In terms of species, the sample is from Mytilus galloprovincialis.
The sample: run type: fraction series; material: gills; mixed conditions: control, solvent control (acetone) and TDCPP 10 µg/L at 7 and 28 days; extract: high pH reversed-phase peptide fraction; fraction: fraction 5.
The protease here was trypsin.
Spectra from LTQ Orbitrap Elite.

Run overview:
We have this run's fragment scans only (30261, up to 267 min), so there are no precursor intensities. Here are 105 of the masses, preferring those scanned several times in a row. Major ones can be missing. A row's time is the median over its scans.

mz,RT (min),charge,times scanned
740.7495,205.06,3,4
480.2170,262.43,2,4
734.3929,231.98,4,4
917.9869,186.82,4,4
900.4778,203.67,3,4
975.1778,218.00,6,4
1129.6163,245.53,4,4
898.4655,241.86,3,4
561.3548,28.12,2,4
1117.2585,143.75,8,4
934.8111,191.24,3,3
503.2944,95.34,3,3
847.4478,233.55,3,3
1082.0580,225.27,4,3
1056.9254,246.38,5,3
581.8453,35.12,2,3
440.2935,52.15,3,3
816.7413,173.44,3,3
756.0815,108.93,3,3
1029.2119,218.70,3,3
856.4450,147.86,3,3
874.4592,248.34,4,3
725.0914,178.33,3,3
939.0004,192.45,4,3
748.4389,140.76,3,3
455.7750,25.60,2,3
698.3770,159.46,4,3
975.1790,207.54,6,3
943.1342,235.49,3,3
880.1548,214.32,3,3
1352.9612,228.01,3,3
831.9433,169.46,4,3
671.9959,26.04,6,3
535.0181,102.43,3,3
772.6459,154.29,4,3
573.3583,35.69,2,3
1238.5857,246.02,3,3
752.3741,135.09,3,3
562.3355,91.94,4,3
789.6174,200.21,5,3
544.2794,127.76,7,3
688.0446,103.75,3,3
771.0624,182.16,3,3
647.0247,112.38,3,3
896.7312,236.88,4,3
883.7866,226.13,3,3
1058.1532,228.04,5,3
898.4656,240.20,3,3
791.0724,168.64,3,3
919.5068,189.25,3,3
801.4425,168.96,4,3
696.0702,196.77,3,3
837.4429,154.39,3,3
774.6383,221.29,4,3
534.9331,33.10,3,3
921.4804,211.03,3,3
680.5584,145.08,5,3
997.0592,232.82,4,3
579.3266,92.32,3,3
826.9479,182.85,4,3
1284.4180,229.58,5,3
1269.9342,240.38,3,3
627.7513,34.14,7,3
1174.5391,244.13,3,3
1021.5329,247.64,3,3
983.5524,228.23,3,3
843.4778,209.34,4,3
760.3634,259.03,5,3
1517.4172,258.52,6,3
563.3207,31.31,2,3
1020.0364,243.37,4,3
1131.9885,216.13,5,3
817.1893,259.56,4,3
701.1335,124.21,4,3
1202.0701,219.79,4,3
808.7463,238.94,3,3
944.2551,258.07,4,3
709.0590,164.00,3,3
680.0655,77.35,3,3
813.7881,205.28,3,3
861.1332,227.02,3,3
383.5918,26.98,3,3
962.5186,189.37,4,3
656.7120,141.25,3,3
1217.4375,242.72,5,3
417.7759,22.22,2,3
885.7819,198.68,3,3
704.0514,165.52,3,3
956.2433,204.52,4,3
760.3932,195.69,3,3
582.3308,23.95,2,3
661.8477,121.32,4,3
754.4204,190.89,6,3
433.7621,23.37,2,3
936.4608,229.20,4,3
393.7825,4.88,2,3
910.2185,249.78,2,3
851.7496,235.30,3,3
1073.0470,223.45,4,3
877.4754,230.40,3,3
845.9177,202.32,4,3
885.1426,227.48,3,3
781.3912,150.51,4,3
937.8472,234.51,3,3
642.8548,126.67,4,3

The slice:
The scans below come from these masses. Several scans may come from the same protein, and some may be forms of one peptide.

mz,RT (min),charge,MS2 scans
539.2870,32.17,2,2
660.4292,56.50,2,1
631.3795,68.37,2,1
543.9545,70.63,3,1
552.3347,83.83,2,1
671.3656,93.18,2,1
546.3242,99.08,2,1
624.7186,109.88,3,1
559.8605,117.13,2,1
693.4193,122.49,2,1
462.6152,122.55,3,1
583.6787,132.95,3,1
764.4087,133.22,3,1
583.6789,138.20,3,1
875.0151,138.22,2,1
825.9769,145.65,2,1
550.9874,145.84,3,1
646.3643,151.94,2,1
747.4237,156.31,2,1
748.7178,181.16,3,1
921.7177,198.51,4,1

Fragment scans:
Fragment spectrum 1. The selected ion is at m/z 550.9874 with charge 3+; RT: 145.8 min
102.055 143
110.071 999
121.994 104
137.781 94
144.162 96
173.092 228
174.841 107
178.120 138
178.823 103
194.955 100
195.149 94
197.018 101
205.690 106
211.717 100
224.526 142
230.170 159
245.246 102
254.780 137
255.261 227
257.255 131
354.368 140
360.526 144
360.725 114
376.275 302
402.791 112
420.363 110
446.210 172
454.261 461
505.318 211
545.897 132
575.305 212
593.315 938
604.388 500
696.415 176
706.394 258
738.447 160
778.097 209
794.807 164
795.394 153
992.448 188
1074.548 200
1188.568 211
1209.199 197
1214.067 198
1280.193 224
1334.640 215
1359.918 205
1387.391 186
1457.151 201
Peak annotations: 102.055 [immonium E], 230.170 [tag ion], 376.275 [y1], 505.318 [y2], 575.305 [b3-H2O], 593.315 [b3], 604.388 [y3], 706.394 [b4]
Interpretation: [TMT6plex]-DFTLQNVVEK[TMT6plex] (confidence 0.98)
Protein: Winged helix-turn-helix domain-containing protein (MGAL_10B088903, A0A8B6G020)

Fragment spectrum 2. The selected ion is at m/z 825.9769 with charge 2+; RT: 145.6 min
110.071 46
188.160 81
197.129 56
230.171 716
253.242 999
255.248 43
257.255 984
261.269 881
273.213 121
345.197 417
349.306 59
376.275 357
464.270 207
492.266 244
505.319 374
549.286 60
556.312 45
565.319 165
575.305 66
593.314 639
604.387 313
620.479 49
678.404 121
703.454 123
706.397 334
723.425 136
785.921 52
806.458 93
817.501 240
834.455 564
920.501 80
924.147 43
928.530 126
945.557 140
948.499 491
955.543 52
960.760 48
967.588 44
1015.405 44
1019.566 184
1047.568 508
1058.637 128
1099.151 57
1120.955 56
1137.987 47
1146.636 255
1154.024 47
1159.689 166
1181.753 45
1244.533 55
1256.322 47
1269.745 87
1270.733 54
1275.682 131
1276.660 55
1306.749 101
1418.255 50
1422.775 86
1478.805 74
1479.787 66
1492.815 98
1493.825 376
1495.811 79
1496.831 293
The same neutral mass as scan 1, in a different charge state and at about the same time. Shared peaks include that scan's b3, b4, y1, y2 and y3.
Peak annotations: 230.171 [tag ion], 345.197 [b1], 376.275 [y1], 464.270 [a2], 492.266 [b2], 505.319 [y2], 565.319 [a3], 575.305 [b3-H2O], 593.314 [b3], 604.387 [y3], 678.404 [a4], 703.454 [y4], 706.397 [b4], 806.458 [a5], 817.501 [y5], 834.455 [b5], 920.501 [a6], 928.530 [y6-NH3], 945.557 [y6], 948.499 [b6], 1019.566 [a7], 1047.568 [b7], 1058.637 [y7], 1146.636 [b8], 1159.689 [y8], 1275.682 [b9], 1306.749 [y9]
Interpretation: [TMT6plex]-DFTLQNVVEK[TMT6plex] (confidence 0.99)
Protein: Winged helix-turn-helix domain-containing protein (MGAL_10B088903, A0A8B6G020)

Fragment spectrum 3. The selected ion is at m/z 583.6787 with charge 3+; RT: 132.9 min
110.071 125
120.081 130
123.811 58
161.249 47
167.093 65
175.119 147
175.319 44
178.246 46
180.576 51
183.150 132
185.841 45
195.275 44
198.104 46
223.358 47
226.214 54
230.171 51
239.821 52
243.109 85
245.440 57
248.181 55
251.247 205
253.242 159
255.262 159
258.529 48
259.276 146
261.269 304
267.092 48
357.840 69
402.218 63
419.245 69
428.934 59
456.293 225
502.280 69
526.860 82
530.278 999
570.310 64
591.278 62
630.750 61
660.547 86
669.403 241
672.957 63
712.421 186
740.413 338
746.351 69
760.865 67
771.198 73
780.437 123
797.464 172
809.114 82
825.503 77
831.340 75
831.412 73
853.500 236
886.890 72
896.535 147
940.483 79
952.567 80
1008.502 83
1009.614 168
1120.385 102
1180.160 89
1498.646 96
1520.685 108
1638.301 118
Peak annotations: 175.119 [y1], 230.171 [tag ion], 243.109 [QN internal], 402.218 [b2], 456.293 [y4], 502.280 [a3], 530.278 [b3], 669.403 [y6], 712.421 [a5], 740.413 [b5], 780.437 [y7-NH3], 797.464 [y7], 825.503 [a6], 853.500 [b6], 896.535 [y8], 952.567 [b7], 1009.614 [y9]
Interpretation: [TMT6plex]-N[Deamidated]GQPLLVQNVPIAR (confidence 0.98)
Protein: Uncharacterized protein (MGAL_10B042003, A0A8B6BYF3)

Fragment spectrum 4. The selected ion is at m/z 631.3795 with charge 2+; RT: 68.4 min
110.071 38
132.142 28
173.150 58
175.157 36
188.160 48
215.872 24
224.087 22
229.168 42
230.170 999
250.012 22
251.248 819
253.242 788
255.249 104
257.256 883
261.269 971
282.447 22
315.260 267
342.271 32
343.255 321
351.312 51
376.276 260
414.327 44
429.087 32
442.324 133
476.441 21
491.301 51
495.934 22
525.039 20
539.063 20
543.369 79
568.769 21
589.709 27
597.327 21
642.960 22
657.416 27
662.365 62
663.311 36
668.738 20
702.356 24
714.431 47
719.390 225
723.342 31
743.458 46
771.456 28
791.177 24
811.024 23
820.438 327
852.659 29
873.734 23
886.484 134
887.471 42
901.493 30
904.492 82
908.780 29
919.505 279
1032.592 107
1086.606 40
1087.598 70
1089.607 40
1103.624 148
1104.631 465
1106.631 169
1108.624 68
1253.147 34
Peak annotations: 230.170 [tag ion], 315.260 [a1], 343.255 [b1], 376.276 [y1], 414.327 [a2], 442.324 [b2], 491.301 [y2], 543.369 [b3], 657.416 [b5], 662.365 [y4], 719.390 [y5], 743.458 [a6], 771.456 [b6], 820.438 [y6], 886.484 [b7], 901.493 [y7-H2O], 919.505 [y7]
Interpretation: [TMT6plex]-IVTGGNDK[TMT6plex] (confidence 0.99)
Protein: Pre-mRNA-processing factor 19 (MGAL_10B061151, A0A8B6DEU6)

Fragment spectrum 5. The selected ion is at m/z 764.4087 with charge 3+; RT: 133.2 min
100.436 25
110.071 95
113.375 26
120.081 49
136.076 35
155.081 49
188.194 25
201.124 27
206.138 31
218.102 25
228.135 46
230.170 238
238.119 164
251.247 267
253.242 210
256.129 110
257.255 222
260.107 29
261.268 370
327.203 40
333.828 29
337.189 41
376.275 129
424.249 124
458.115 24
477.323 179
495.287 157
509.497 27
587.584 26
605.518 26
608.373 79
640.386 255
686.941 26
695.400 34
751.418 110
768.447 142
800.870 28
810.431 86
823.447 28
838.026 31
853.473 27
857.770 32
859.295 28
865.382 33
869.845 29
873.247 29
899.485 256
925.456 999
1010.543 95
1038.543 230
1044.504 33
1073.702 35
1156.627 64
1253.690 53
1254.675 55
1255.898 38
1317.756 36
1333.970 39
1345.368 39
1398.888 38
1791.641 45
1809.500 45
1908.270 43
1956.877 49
Peak annotations: 110.071 [immonium H], 136.076 [immonium Y], 155.081 [PG internal], 201.124 [LS internal], 230.170 [tag ion], 238.119 [PGT-H2O internal], 256.129 [PGT internal], 260.107 [MQ internal], 376.275 [y1], 424.249 [b2], 477.323 [y2], 495.287 [b3], 608.373 [b4], 640.386 [y3], 695.400 [b5], 751.418 [y4-NH3], 768.447 [y4], 810.431 [b6], 899.485 [y5], 925.456 [b7], 1010.543 [a8], 1038.543 [b8], 1156.627 [y8], 1253.690 [y9]
Interpretation: [TMT6plex]-GHALSDDIPGTVMQYTK[TMT6plex] (confidence 0.99)
Protein: Uncharacterized protein (MGAL_10B029697, A0A8B6GZK4)

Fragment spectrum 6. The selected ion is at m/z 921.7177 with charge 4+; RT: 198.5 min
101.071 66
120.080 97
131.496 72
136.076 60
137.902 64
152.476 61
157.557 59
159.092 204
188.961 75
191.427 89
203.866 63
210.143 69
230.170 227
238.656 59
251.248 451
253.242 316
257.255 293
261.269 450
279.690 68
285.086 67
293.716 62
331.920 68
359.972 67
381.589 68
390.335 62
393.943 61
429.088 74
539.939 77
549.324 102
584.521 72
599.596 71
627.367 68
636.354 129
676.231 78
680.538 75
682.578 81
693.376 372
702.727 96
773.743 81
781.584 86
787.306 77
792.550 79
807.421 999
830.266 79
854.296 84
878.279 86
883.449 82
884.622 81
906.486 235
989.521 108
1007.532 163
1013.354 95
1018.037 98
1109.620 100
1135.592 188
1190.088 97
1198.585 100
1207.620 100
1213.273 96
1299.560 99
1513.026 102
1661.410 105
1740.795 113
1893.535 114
Peak annotations: 101.071 [immonium Q], 120.080 [immonium F], 136.076 [immonium Y], 159.092 [immonium W], 230.170 [tag ion], 549.324 [b3], 636.354 [b4], 693.376 [b5], 807.421 [b6], 906.486 [b7], 989.521 [b8-H2O], 1007.532 [b8], 1135.592 [b9]
Interpretation: [TMT6plex]-ATFSGNVTQWDIFDAYQEDFEK[TMT6plex]QEK[TMT6plex] (confidence 0.90)
Protein: Dynein intermediate chain 1, axonemal (MGAL_10B006669, A0A8B6GJK9)

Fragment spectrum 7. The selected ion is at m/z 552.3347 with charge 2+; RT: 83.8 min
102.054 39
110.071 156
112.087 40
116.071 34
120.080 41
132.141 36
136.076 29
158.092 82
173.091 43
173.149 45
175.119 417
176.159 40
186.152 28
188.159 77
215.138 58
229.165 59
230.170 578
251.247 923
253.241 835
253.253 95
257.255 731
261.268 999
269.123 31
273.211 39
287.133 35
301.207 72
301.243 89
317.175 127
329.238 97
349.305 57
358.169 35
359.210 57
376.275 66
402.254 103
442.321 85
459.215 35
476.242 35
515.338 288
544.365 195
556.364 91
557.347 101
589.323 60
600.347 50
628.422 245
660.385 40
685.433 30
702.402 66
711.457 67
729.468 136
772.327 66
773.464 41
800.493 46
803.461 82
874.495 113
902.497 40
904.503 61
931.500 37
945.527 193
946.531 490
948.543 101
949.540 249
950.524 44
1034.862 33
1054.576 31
Peak annotations: 102.054 [immonium E], 112.087 [immonium R-NH3], 158.092 [y1-NH3], 175.119 [y1], 230.170 [tag ion], 273.211 [a1], 287.133 [y2-NH3], 301.207 [b1], 358.169 [y3-NH3], 402.254 [b2], 459.215 [y4-NH3], 476.242 [y4], 515.338 [b3], 628.422 [b4], 711.457 [b5-H2O], 729.468 [b5], 803.461 [y7]
Interpretation: [TMT6plex]-ATLLTAER (confidence 0.99)
Protein: Pre-mRNA-processing factor 19 (MGAL_10B061151, A0A8B6DEU6)

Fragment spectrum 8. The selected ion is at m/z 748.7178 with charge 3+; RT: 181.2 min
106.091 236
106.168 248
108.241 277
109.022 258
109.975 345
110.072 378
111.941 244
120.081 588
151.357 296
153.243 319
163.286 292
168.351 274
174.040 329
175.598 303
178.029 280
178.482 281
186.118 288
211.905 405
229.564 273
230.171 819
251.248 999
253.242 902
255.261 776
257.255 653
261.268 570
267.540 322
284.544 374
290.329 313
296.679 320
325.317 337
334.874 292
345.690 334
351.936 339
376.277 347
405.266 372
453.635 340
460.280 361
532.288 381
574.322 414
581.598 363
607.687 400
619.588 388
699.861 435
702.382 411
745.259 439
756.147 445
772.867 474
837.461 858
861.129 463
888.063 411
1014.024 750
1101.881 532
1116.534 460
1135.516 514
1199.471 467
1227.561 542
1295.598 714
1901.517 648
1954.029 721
Peak annotations: 120.081 [immonium F], 230.171 [tag ion], 376.277 [y1], 460.280 [b2], 574.322 [b3], 702.382 [b4], 837.461 [y5]
Interpretation: [TMT6plex]-MVNQNTFDDIAQDFK[TMT6plex] (confidence 0.90)
Protein: Dynein intermediate chain 1, axonemal (MGAL_10B006669, A0A8B6GJK9)

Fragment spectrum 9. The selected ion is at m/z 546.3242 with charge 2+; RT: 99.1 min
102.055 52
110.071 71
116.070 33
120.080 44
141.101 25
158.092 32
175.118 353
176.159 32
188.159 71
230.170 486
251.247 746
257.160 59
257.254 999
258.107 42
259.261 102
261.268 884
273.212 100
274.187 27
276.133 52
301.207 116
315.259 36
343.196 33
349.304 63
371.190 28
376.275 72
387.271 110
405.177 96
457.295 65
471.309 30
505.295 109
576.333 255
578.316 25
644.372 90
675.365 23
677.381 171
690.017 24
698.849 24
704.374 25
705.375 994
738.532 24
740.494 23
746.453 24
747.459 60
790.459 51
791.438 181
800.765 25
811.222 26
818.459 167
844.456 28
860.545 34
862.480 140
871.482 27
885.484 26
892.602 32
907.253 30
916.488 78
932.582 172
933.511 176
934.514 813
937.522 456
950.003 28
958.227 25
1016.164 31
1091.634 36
Peak annotations: 102.055 [immonium E], 120.080 [immonium F], 158.092 [y1-NH3], 175.118 [y1], 230.170 [tag ion], 257.160 [y2-NH3], 258.107 [GAE internal], 273.212 [a1], 274.187 [y2], 276.133 [FGA internal], 301.207 [b1], 371.190 [GAEI internal], 387.271 [y3], 405.177 [FGAE internal], 505.295 [b3], 576.333 [b4], 644.372 [y6], 677.381 [a5], 705.375 [b5], 790.459 [a6], 791.438 [y7], 818.459 [b6], 1091.634 [precursor]
Interpretation: [TMT6plex]-AFGAEIVR (confidence 0.99)
Protein: Cystathionine beta-synthase (MGAL_10B066050, A0A8B6FZ20)

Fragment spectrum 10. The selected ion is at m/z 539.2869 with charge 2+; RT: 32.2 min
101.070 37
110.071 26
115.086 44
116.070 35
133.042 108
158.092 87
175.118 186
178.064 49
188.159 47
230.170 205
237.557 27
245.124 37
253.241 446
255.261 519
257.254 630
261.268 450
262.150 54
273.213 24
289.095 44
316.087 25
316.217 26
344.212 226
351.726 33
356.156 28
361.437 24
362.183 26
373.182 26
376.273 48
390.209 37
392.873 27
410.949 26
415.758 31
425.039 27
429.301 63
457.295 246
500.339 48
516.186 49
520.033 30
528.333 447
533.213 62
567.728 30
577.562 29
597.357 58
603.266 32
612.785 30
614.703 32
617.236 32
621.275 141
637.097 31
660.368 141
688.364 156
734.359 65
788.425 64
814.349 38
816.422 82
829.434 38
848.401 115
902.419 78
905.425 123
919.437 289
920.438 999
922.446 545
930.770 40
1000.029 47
Peak annotations: 101.070 [immonium Q], 133.042 [immonium C(cam)], 158.092 [y1-NH3], 175.118 [y1], 230.170 [tag ion], 245.124 [y2-NH3], 262.150 [y2], 316.217 [a1], 344.212 [b1], 373.182 [y3-NH3], 390.209 [y3], 429.301 [a2], 457.295 [b2], 500.339 [a3], 528.333 [b3], 533.213 [y4-NH3], 603.266 [y5-H2O], 621.275 [y5], 660.368 [a4], 688.364 [b4], 734.359 [y6], 788.425 [a5], 816.422 [b5]
Interpretation: [TMT6plex]-NLAC[Carbamidomethyl]QSR (confidence 0.99)
Protein: Uncharacterized protein (MGAL_10B042003, A0A8B6BYF3)

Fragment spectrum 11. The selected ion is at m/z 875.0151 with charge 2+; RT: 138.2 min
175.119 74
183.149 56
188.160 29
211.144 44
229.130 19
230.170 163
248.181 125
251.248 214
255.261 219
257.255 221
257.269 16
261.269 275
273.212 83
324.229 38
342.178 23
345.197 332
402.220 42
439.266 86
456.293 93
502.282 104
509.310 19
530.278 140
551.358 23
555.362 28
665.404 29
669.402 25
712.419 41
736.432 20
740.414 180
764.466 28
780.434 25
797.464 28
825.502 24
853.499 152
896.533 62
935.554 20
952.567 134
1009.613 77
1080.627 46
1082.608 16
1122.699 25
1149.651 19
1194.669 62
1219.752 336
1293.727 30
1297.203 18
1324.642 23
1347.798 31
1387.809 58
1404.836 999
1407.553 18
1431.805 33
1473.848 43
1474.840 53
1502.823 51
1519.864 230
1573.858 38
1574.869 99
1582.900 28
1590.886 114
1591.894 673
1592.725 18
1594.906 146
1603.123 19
The same neutral mass as scan 3, at another charge, but 5 min later. The peaks in common include that scan's b6, b7, y1, y4, y6, y7, y8 and y9.
Peak annotations: 175.119 [y1], 183.149 [PL-CO internal], 211.144 [PL internal], 229.130 [y2-NH3], 230.170 [tag ion], 324.229 [PLL internal], 342.178 [VQN internal], 345.197 [b1], 402.220 [b2], 439.266 [y4-NH3], 456.293 [y4], 502.282 [a3], 530.278 [b3], 551.358 [PLLVQ internal], 555.362 [y5], 669.402 [y6], 712.419 [a5], 740.414 [b5], 780.434 [y7-NH3], 797.464 [y7], 825.502 [a6], 853.499 [b6], 896.533 [y8], 952.567 [b7], 1009.613 [y9], 1080.627 [b8], 1122.699 [y10], 1194.669 [b9], 1219.752 [y11], 1293.727 [b10], 1387.809 [y13-NH3], 1404.836 [y13]
Interpretation: [TMT6plex]-N[Deamidated]GQPLLVQNVPIAR (confidence 0.99)
Protein: Uncharacterized protein (MGAL_10B042003, A0A8B6BYF3)

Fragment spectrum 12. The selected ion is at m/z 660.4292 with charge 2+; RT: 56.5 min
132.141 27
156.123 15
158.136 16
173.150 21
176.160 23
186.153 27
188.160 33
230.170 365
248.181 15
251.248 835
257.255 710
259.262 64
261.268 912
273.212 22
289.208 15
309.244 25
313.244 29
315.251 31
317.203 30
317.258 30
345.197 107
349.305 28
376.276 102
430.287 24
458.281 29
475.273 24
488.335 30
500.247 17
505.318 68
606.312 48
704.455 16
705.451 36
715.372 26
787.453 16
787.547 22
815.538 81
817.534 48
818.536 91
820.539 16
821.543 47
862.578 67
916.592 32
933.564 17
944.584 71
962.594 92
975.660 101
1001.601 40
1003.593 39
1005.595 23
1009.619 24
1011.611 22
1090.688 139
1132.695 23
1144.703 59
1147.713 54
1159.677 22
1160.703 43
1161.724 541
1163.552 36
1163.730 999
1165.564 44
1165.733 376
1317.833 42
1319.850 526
Peak annotations: -
Interpretation: unknown

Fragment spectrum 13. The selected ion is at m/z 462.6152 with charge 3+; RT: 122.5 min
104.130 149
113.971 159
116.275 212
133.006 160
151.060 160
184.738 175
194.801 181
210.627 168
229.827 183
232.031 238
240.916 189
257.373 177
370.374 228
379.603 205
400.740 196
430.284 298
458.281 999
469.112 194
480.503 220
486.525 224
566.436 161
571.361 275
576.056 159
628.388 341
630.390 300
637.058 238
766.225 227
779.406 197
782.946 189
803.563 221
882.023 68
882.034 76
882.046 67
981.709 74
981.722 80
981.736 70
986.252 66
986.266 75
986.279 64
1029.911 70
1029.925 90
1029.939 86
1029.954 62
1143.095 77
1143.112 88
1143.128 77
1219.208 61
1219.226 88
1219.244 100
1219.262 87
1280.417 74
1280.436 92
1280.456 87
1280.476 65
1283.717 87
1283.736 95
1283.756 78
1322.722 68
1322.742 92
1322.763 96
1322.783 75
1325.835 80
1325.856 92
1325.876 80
Peak annotations: 430.284 [y4], 458.281 [b2], 571.361 [b3], 628.388 [b4], 630.390 [y6]
Interpretation: [TMT6plex]-EVLGQSLAIAR (confidence 0.95)
Protein: Glutathione S-transferase sigma 2 (J7IEQ6)

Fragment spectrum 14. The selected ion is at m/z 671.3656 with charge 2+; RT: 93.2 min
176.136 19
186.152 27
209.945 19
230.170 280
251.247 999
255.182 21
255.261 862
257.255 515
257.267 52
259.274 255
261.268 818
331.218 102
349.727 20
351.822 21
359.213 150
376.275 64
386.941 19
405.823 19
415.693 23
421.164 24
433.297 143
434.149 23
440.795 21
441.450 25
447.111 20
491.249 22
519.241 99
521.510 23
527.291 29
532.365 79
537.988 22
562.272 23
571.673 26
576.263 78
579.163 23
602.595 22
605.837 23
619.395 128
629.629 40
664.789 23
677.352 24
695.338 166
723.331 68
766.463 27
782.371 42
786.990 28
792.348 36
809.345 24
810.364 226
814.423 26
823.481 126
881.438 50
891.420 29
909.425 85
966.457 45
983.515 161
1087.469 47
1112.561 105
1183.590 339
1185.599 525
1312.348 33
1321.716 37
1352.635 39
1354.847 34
Peak annotations: 230.170 [tag ion], 331.218 [a1], 359.213 [b1], 376.275 [y1], 433.297 [y2], 491.249 [a2], 519.241 [b2], 532.365 [y3], 576.263 [b3], 619.395 [y4], 695.338 [a4], 723.331 [b4], 766.463 [y5], 782.371 [a5], 792.348 [b5-H2O], 810.364 [b5], 823.481 [y6], 881.438 [a6], 891.420 [b6-H2O], 909.425 [b6], 966.457 [b7], 983.515 [y7]
Interpretation: [TMT6plex]-EC[Carbamidomethyl]GFSVGK[TMT6plex] (confidence 0.99)
Protein: Glutathione S-transferase sigma 2 (J7IEQ6)

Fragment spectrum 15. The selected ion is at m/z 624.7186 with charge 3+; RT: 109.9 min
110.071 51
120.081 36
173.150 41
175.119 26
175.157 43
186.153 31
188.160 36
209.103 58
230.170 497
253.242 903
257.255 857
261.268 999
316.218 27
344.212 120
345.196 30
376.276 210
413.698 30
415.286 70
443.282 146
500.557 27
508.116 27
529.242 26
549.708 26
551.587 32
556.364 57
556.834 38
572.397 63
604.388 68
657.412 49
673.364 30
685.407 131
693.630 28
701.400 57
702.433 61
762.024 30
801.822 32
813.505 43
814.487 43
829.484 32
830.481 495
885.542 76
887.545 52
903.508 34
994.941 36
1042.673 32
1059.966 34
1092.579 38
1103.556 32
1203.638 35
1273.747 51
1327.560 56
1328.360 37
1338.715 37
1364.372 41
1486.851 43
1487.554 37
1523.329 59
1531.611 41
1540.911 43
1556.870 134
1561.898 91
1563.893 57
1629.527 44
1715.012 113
Peak annotations: 230.170 [tag ion], 316.218 [a1], 344.212 [b1], 376.276 [y1], 415.286 [a2], 443.282 [b2], 556.364 [b3], 604.388 [y3], 657.412 [a4], 685.407 [b4], 830.481 [y5], 1042.673 [b5]
Interpretation: [TMT6plex]-NVLEK[TMT6plex]PELDK[TMT6plex] (confidence 0.99)
Protein: SH3 domain-containing protein (MGAL_10B074270, A0A8B6F175)

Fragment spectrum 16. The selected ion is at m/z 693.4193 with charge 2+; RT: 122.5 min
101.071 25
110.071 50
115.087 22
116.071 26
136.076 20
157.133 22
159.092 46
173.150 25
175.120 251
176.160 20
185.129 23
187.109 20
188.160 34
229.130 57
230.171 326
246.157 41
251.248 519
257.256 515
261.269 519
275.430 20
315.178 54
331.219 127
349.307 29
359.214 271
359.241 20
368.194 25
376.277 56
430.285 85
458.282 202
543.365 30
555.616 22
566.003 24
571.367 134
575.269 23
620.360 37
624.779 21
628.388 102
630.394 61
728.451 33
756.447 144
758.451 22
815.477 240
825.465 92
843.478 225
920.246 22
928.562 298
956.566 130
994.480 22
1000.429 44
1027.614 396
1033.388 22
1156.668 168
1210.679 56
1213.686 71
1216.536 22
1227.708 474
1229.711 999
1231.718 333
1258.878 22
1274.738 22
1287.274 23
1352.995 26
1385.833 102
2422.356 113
The same neutral mass as scan 13, at another charge and at about the same time. Shared peaks include scan 13's b2, b3, b4 and y6.
Peak annotations: 101.071 [immonium Q], 175.120 [y1], 229.130 [y2-NH3], 230.171 [tag ion], 246.157 [y2], 331.219 [a1], 359.214 [b1], 359.241 [y3], 458.282 [b2], 543.365 [y5], 571.367 [b3], 628.388 [b4], 630.394 [y6], 728.451 [a5], 756.447 [b5], 758.451 [y7], 815.477 [y8], 825.465 [b6-H2O], 843.478 [b6], 928.562 [y9], 956.566 [b7], 1385.833 [precursor]
Interpretation: [TMT6plex]-EVLGQSLAIAR (confidence 0.99)
Protein: Glutathione S-transferase sigma 2 (J7IEQ6)

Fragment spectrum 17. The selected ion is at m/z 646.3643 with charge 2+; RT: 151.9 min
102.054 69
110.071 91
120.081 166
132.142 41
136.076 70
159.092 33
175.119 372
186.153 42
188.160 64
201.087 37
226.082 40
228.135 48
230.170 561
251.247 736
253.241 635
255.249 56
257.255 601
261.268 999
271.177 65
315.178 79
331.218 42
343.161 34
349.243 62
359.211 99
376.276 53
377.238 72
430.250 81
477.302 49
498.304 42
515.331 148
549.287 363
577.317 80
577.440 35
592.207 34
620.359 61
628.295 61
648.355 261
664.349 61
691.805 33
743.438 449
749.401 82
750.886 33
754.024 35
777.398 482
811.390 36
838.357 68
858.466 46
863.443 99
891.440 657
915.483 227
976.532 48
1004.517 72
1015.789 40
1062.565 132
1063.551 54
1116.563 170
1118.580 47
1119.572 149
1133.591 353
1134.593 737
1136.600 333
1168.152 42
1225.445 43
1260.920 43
Peak annotations: 102.054 [immonium E], 120.081 [immonium F], 175.119 [y1], 230.170 [tag ion], 271.177 [y2-NH3], 343.161 [VEN internal], 349.243 [a1], 377.238 [b1], 498.304 [y4-NH3], 515.331 [y4], 549.287 [b3], 620.359 [a4], 648.355 [b4], 743.438 [y6], 749.401 [a5], 777.398 [b5], 858.466 [y7], 863.443 [a6], 891.440 [b6], 915.483 [y8], 976.532 [a7], 1004.517 [b7]
Interpretation: [TMT6plex]-FGDVENLIR (confidence 0.99)
Protein: Uncharacterized protein (MGAL_10B029697, A0A8B6GZK4)

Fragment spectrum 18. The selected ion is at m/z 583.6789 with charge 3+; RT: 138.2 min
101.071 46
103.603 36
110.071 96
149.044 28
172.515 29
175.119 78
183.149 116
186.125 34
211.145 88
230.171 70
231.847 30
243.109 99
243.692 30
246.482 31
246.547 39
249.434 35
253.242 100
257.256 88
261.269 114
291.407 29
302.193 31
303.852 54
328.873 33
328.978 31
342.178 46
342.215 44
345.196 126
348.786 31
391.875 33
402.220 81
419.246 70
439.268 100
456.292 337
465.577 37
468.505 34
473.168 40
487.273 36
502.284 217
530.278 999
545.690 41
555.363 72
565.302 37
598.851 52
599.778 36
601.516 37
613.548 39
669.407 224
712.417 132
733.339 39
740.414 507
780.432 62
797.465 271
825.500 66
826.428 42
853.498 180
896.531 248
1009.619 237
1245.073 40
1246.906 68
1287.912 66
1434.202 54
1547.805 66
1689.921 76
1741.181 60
Same precursor as scan 3, but 5 min later. The peaks in common include that scan's b5, b6, y1, y4, y6, y7, y8 and y9.
Peak annotations: 101.071 [immonium Q], 175.119 [y1], 183.149 [PL-CO internal], 211.145 [PL internal], 230.171 [tag ion], 243.109 [QN internal], 342.178 [VQN internal], 342.215 [y3-NH3], 345.196 [b1], 402.220 [b2], 439.268 [y4-NH3], 456.292 [y4], 502.284 [a3], 530.278 [b3], 555.363 [y5], 669.407 [y6], 712.417 [a5], 740.414 [b5], 780.432 [y7-NH3], 797.465 [y7], 825.500 [a6], 853.498 [b6], 896.531 [y8], 1009.619 [y9]
Interpretation: [TMT6plex]-N[Deamidated]GQPLLVQNVPIAR (confidence 0.99)
Protein: Uncharacterized protein (MGAL_10B042003, A0A8B6BYF3)

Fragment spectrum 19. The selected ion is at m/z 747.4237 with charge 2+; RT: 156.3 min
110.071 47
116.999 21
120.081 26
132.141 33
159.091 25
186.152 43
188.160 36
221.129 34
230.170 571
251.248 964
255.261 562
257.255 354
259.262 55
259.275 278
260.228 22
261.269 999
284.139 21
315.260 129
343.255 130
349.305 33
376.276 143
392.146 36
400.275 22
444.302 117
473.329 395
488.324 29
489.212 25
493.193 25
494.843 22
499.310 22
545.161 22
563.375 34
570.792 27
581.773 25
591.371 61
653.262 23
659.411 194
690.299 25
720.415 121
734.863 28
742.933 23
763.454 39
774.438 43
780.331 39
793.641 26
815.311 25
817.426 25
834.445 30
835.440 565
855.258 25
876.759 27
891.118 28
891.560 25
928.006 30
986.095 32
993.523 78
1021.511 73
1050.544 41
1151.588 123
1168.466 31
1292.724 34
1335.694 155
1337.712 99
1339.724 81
Peak annotations: 120.081 [immonium F], 159.091 [immonium W], 230.170 [tag ion], 315.260 [a1], 343.255 [b1], 376.276 [y1], 392.146 [FED internal], 444.302 [b2], 473.329 [y2], 493.193 [TFED internal], 563.375 [a3], 591.371 [b3], 659.411 [y3], 720.415 [b4], 774.438 [y4], 817.426 [b5-H2O], 835.440 [b5], 993.523 [a6], 1021.511 [b6], 1050.544 [y6], 1151.588 [y7]
Interpretation: [TMT6plex]-ITFEDWPK[TMT6plex] (confidence 0.99)
Protein: Glutathione S-transferase sigma 2 (J7IEQ6)

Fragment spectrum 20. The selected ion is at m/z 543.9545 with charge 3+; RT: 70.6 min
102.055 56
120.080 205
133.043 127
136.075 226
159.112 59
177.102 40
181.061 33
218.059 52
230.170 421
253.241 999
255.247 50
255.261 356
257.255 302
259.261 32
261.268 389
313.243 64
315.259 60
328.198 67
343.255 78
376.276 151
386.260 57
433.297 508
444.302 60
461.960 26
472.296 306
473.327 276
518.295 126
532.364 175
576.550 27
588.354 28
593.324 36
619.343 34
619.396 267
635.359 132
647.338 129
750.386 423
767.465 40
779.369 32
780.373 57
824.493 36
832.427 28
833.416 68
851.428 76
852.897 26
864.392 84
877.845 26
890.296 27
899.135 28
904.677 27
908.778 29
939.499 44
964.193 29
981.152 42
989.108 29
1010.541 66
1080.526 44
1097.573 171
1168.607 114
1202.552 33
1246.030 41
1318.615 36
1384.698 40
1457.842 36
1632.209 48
Against scan 14, this peptide measures about 288.13 Da heavier. The peaks in common include scan 14's y1, y2, y3 and y4. Moved by the same mass: that scan's b1 to 647.338 (b3 here), b3 to 864.392 (b5 here).
Peak annotations: 102.055 [immonium E], 120.080 [immonium F], 133.043 [a1], 230.170 [tag ion], 376.276 [y1], 433.297 [y2], 518.295 [b2], 532.364 [y3], 619.343 [a3], 619.396 [y4], 647.338 [b3], 864.392 [b5]
Interpretation: C[Carbamidomethyl]K[TMT6plex]EC[Carbamidomethyl]GFSVGK[TMT6plex] (confidence 0.99)
Protein: Glutathione S-transferase sigma 2 (J7IEQ6)

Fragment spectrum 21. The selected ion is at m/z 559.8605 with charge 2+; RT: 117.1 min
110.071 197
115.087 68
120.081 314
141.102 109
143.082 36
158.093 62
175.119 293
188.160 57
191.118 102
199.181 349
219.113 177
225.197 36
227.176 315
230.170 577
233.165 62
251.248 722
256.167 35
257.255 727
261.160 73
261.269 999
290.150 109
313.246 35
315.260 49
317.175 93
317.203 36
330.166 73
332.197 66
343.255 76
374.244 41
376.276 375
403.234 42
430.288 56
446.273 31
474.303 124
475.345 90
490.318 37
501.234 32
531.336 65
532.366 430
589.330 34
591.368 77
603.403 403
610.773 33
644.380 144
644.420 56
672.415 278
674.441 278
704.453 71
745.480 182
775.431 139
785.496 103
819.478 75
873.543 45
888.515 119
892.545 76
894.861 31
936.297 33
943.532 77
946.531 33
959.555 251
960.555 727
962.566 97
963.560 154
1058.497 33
Peak annotations: 120.081 [immonium F], 199.181 [a2], 227.176 [b2], 230.170 [tag ion], 290.150 [FAA internal], 332.197 [LFA internal], 374.244 [b3], 376.276 [y1], 403.234 [LFAA internal], 475.345 [y2], 532.366 [y3], 603.403 [y4], 644.380 [b7], 674.441 [y5], 745.480 [y6], 892.545 [y7]
Interpretation: LLFAAAGVK[TMT6plex] (confidence 0.99)
Protein: Glutathione S-transferase sigma 2 (J7IEQ6)

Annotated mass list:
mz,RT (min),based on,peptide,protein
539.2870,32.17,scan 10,[TMT6plex]-NLAC[Carbamidomethyl]QSR,Uncharacterized protein (A0A8B6BYF3)
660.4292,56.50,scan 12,unknown,-
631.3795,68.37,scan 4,[TMT6plex]-IVTGGNDK[TMT6plex],Pre-mRNA-processing factor 19 (A0A8B6DEU6)
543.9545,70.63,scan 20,C[Carbamidomethyl]K[TMT6plex]EC[Carbamidomethyl]GFSVGK[TMT6plex],Glutathione S-transferase sigma 2 (J7IEQ6)
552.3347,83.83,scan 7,[TMT6plex]-ATLLTAER,Pre-mRNA-processing factor 19 (A0A8B6DEU6)
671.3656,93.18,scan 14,[TMT6plex]-EC[Carbamidomethyl]GFSVGK[TMT6plex],Glutathione S-transferase sigma 2 (J7IEQ6)
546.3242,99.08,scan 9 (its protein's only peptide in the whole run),[TMT6plex]-AFGAEIVR,Cystathionine beta-synthase (A0A8B6FZ20) (rests on one peptide)
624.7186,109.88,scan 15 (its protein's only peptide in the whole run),[TMT6plex]-NVLEK[TMT6plex]PELDK[TMT6plex],SH3 domain-containing protein (A0A8B6F175) (rests on one peptide)
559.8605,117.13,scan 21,LLFAAAGVK[TMT6plex],Glutathione S-transferase sigma 2 (J7IEQ6)
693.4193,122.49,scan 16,[TMT6plex]-EVLGQSLAIAR,Glutathione S-transferase sigma 2 (J7IEQ6)
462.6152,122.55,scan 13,[TMT6plex]-EVLGQSLAIAR,Glutathione S-transferase sigma 2 (J7IEQ6)
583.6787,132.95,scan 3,[TMT6plex]-N[Deamidated]GQPLLVQNVPIAR,Uncharacterized protein (A0A8B6BYF3)
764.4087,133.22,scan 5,[TMT6plex]-GHALSDDIPGTVMQYTK[TMT6plex],Uncharacterized protein (A0A8B6GZK4)
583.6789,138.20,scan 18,[TMT6plex]-N[Deamidated]GQPLLVQNVPIAR,Uncharacterized protein (A0A8B6BYF3)
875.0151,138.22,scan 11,[TMT6plex]-N[Deamidated]GQPLLVQNVPIAR,Uncharacterized protein (A0A8B6BYF3)
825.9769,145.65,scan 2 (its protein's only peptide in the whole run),[TMT6plex]-DFTLQNVVEK[TMT6plex],Winged helix-turn-helix domain-containing protein (A0A8B6G020) (rests on one peptide)
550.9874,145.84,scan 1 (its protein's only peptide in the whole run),[TMT6plex]-DFTLQNVVEK[TMT6plex],Winged helix-turn-helix domain-containing protein (A0A8B6G020) (rests on one peptide)
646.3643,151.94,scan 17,[TMT6plex]-FGDVENLIR,Uncharacterized protein (A0A8B6GZK4)
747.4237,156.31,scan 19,[TMT6plex]-ITFEDWPK[TMT6plex],Glutathione S-transferase sigma 2 (J7IEQ6)
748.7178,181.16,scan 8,[TMT6plex]-MVNQNTFDDIAQDFK[TMT6plex],"Dynein intermediate chain 1, axonemal (A0A8B6GJK9)"
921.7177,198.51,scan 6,[TMT6plex]-ATFSGNVTQWDIFDAYQEDFEK[TMT6plex]QEK[TMT6plex],"Dynein intermediate chain 1, axonemal (A0A8B6GJK9)"

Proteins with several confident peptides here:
- Scans 3, 10, 11 and 18: 2 peptides of Uncharacterized protein (MGAL_10B042003, A0A8B6BYF3). These scans cover residues 63-69 and 74-87 of its 114 residues.
- Scans 4 and 7: 2 peptides of Pre-mRNA-processing factor 19 (MGAL_10B061151, A0A8B6DEU6). These scans cover residues 183-190 and 240-247 of its 508 residues.
- Scans 5 and 17: 2 peptides of Uncharacterized protein (MGAL_10B029697, A0A8B6GZK4). These scans cover residues 110-118 and 180-196 of its 434 residues.
- Scans 6 and 8: 2 peptides of Dynein intermediate chain 1, axonemal (MGAL_10B006669, A0A8B6GJK9). These scans cover residues 218-242 and 285-299 of its 715 residues.
- Scans 13, 14, 16, 19, 20 and 21: 5 peptides of Glutathione S-transferase sigma 2 (J7IEQ6). These scans cover residues 21-29, 35-42, 60-70 and 143-152 of its 207 residues.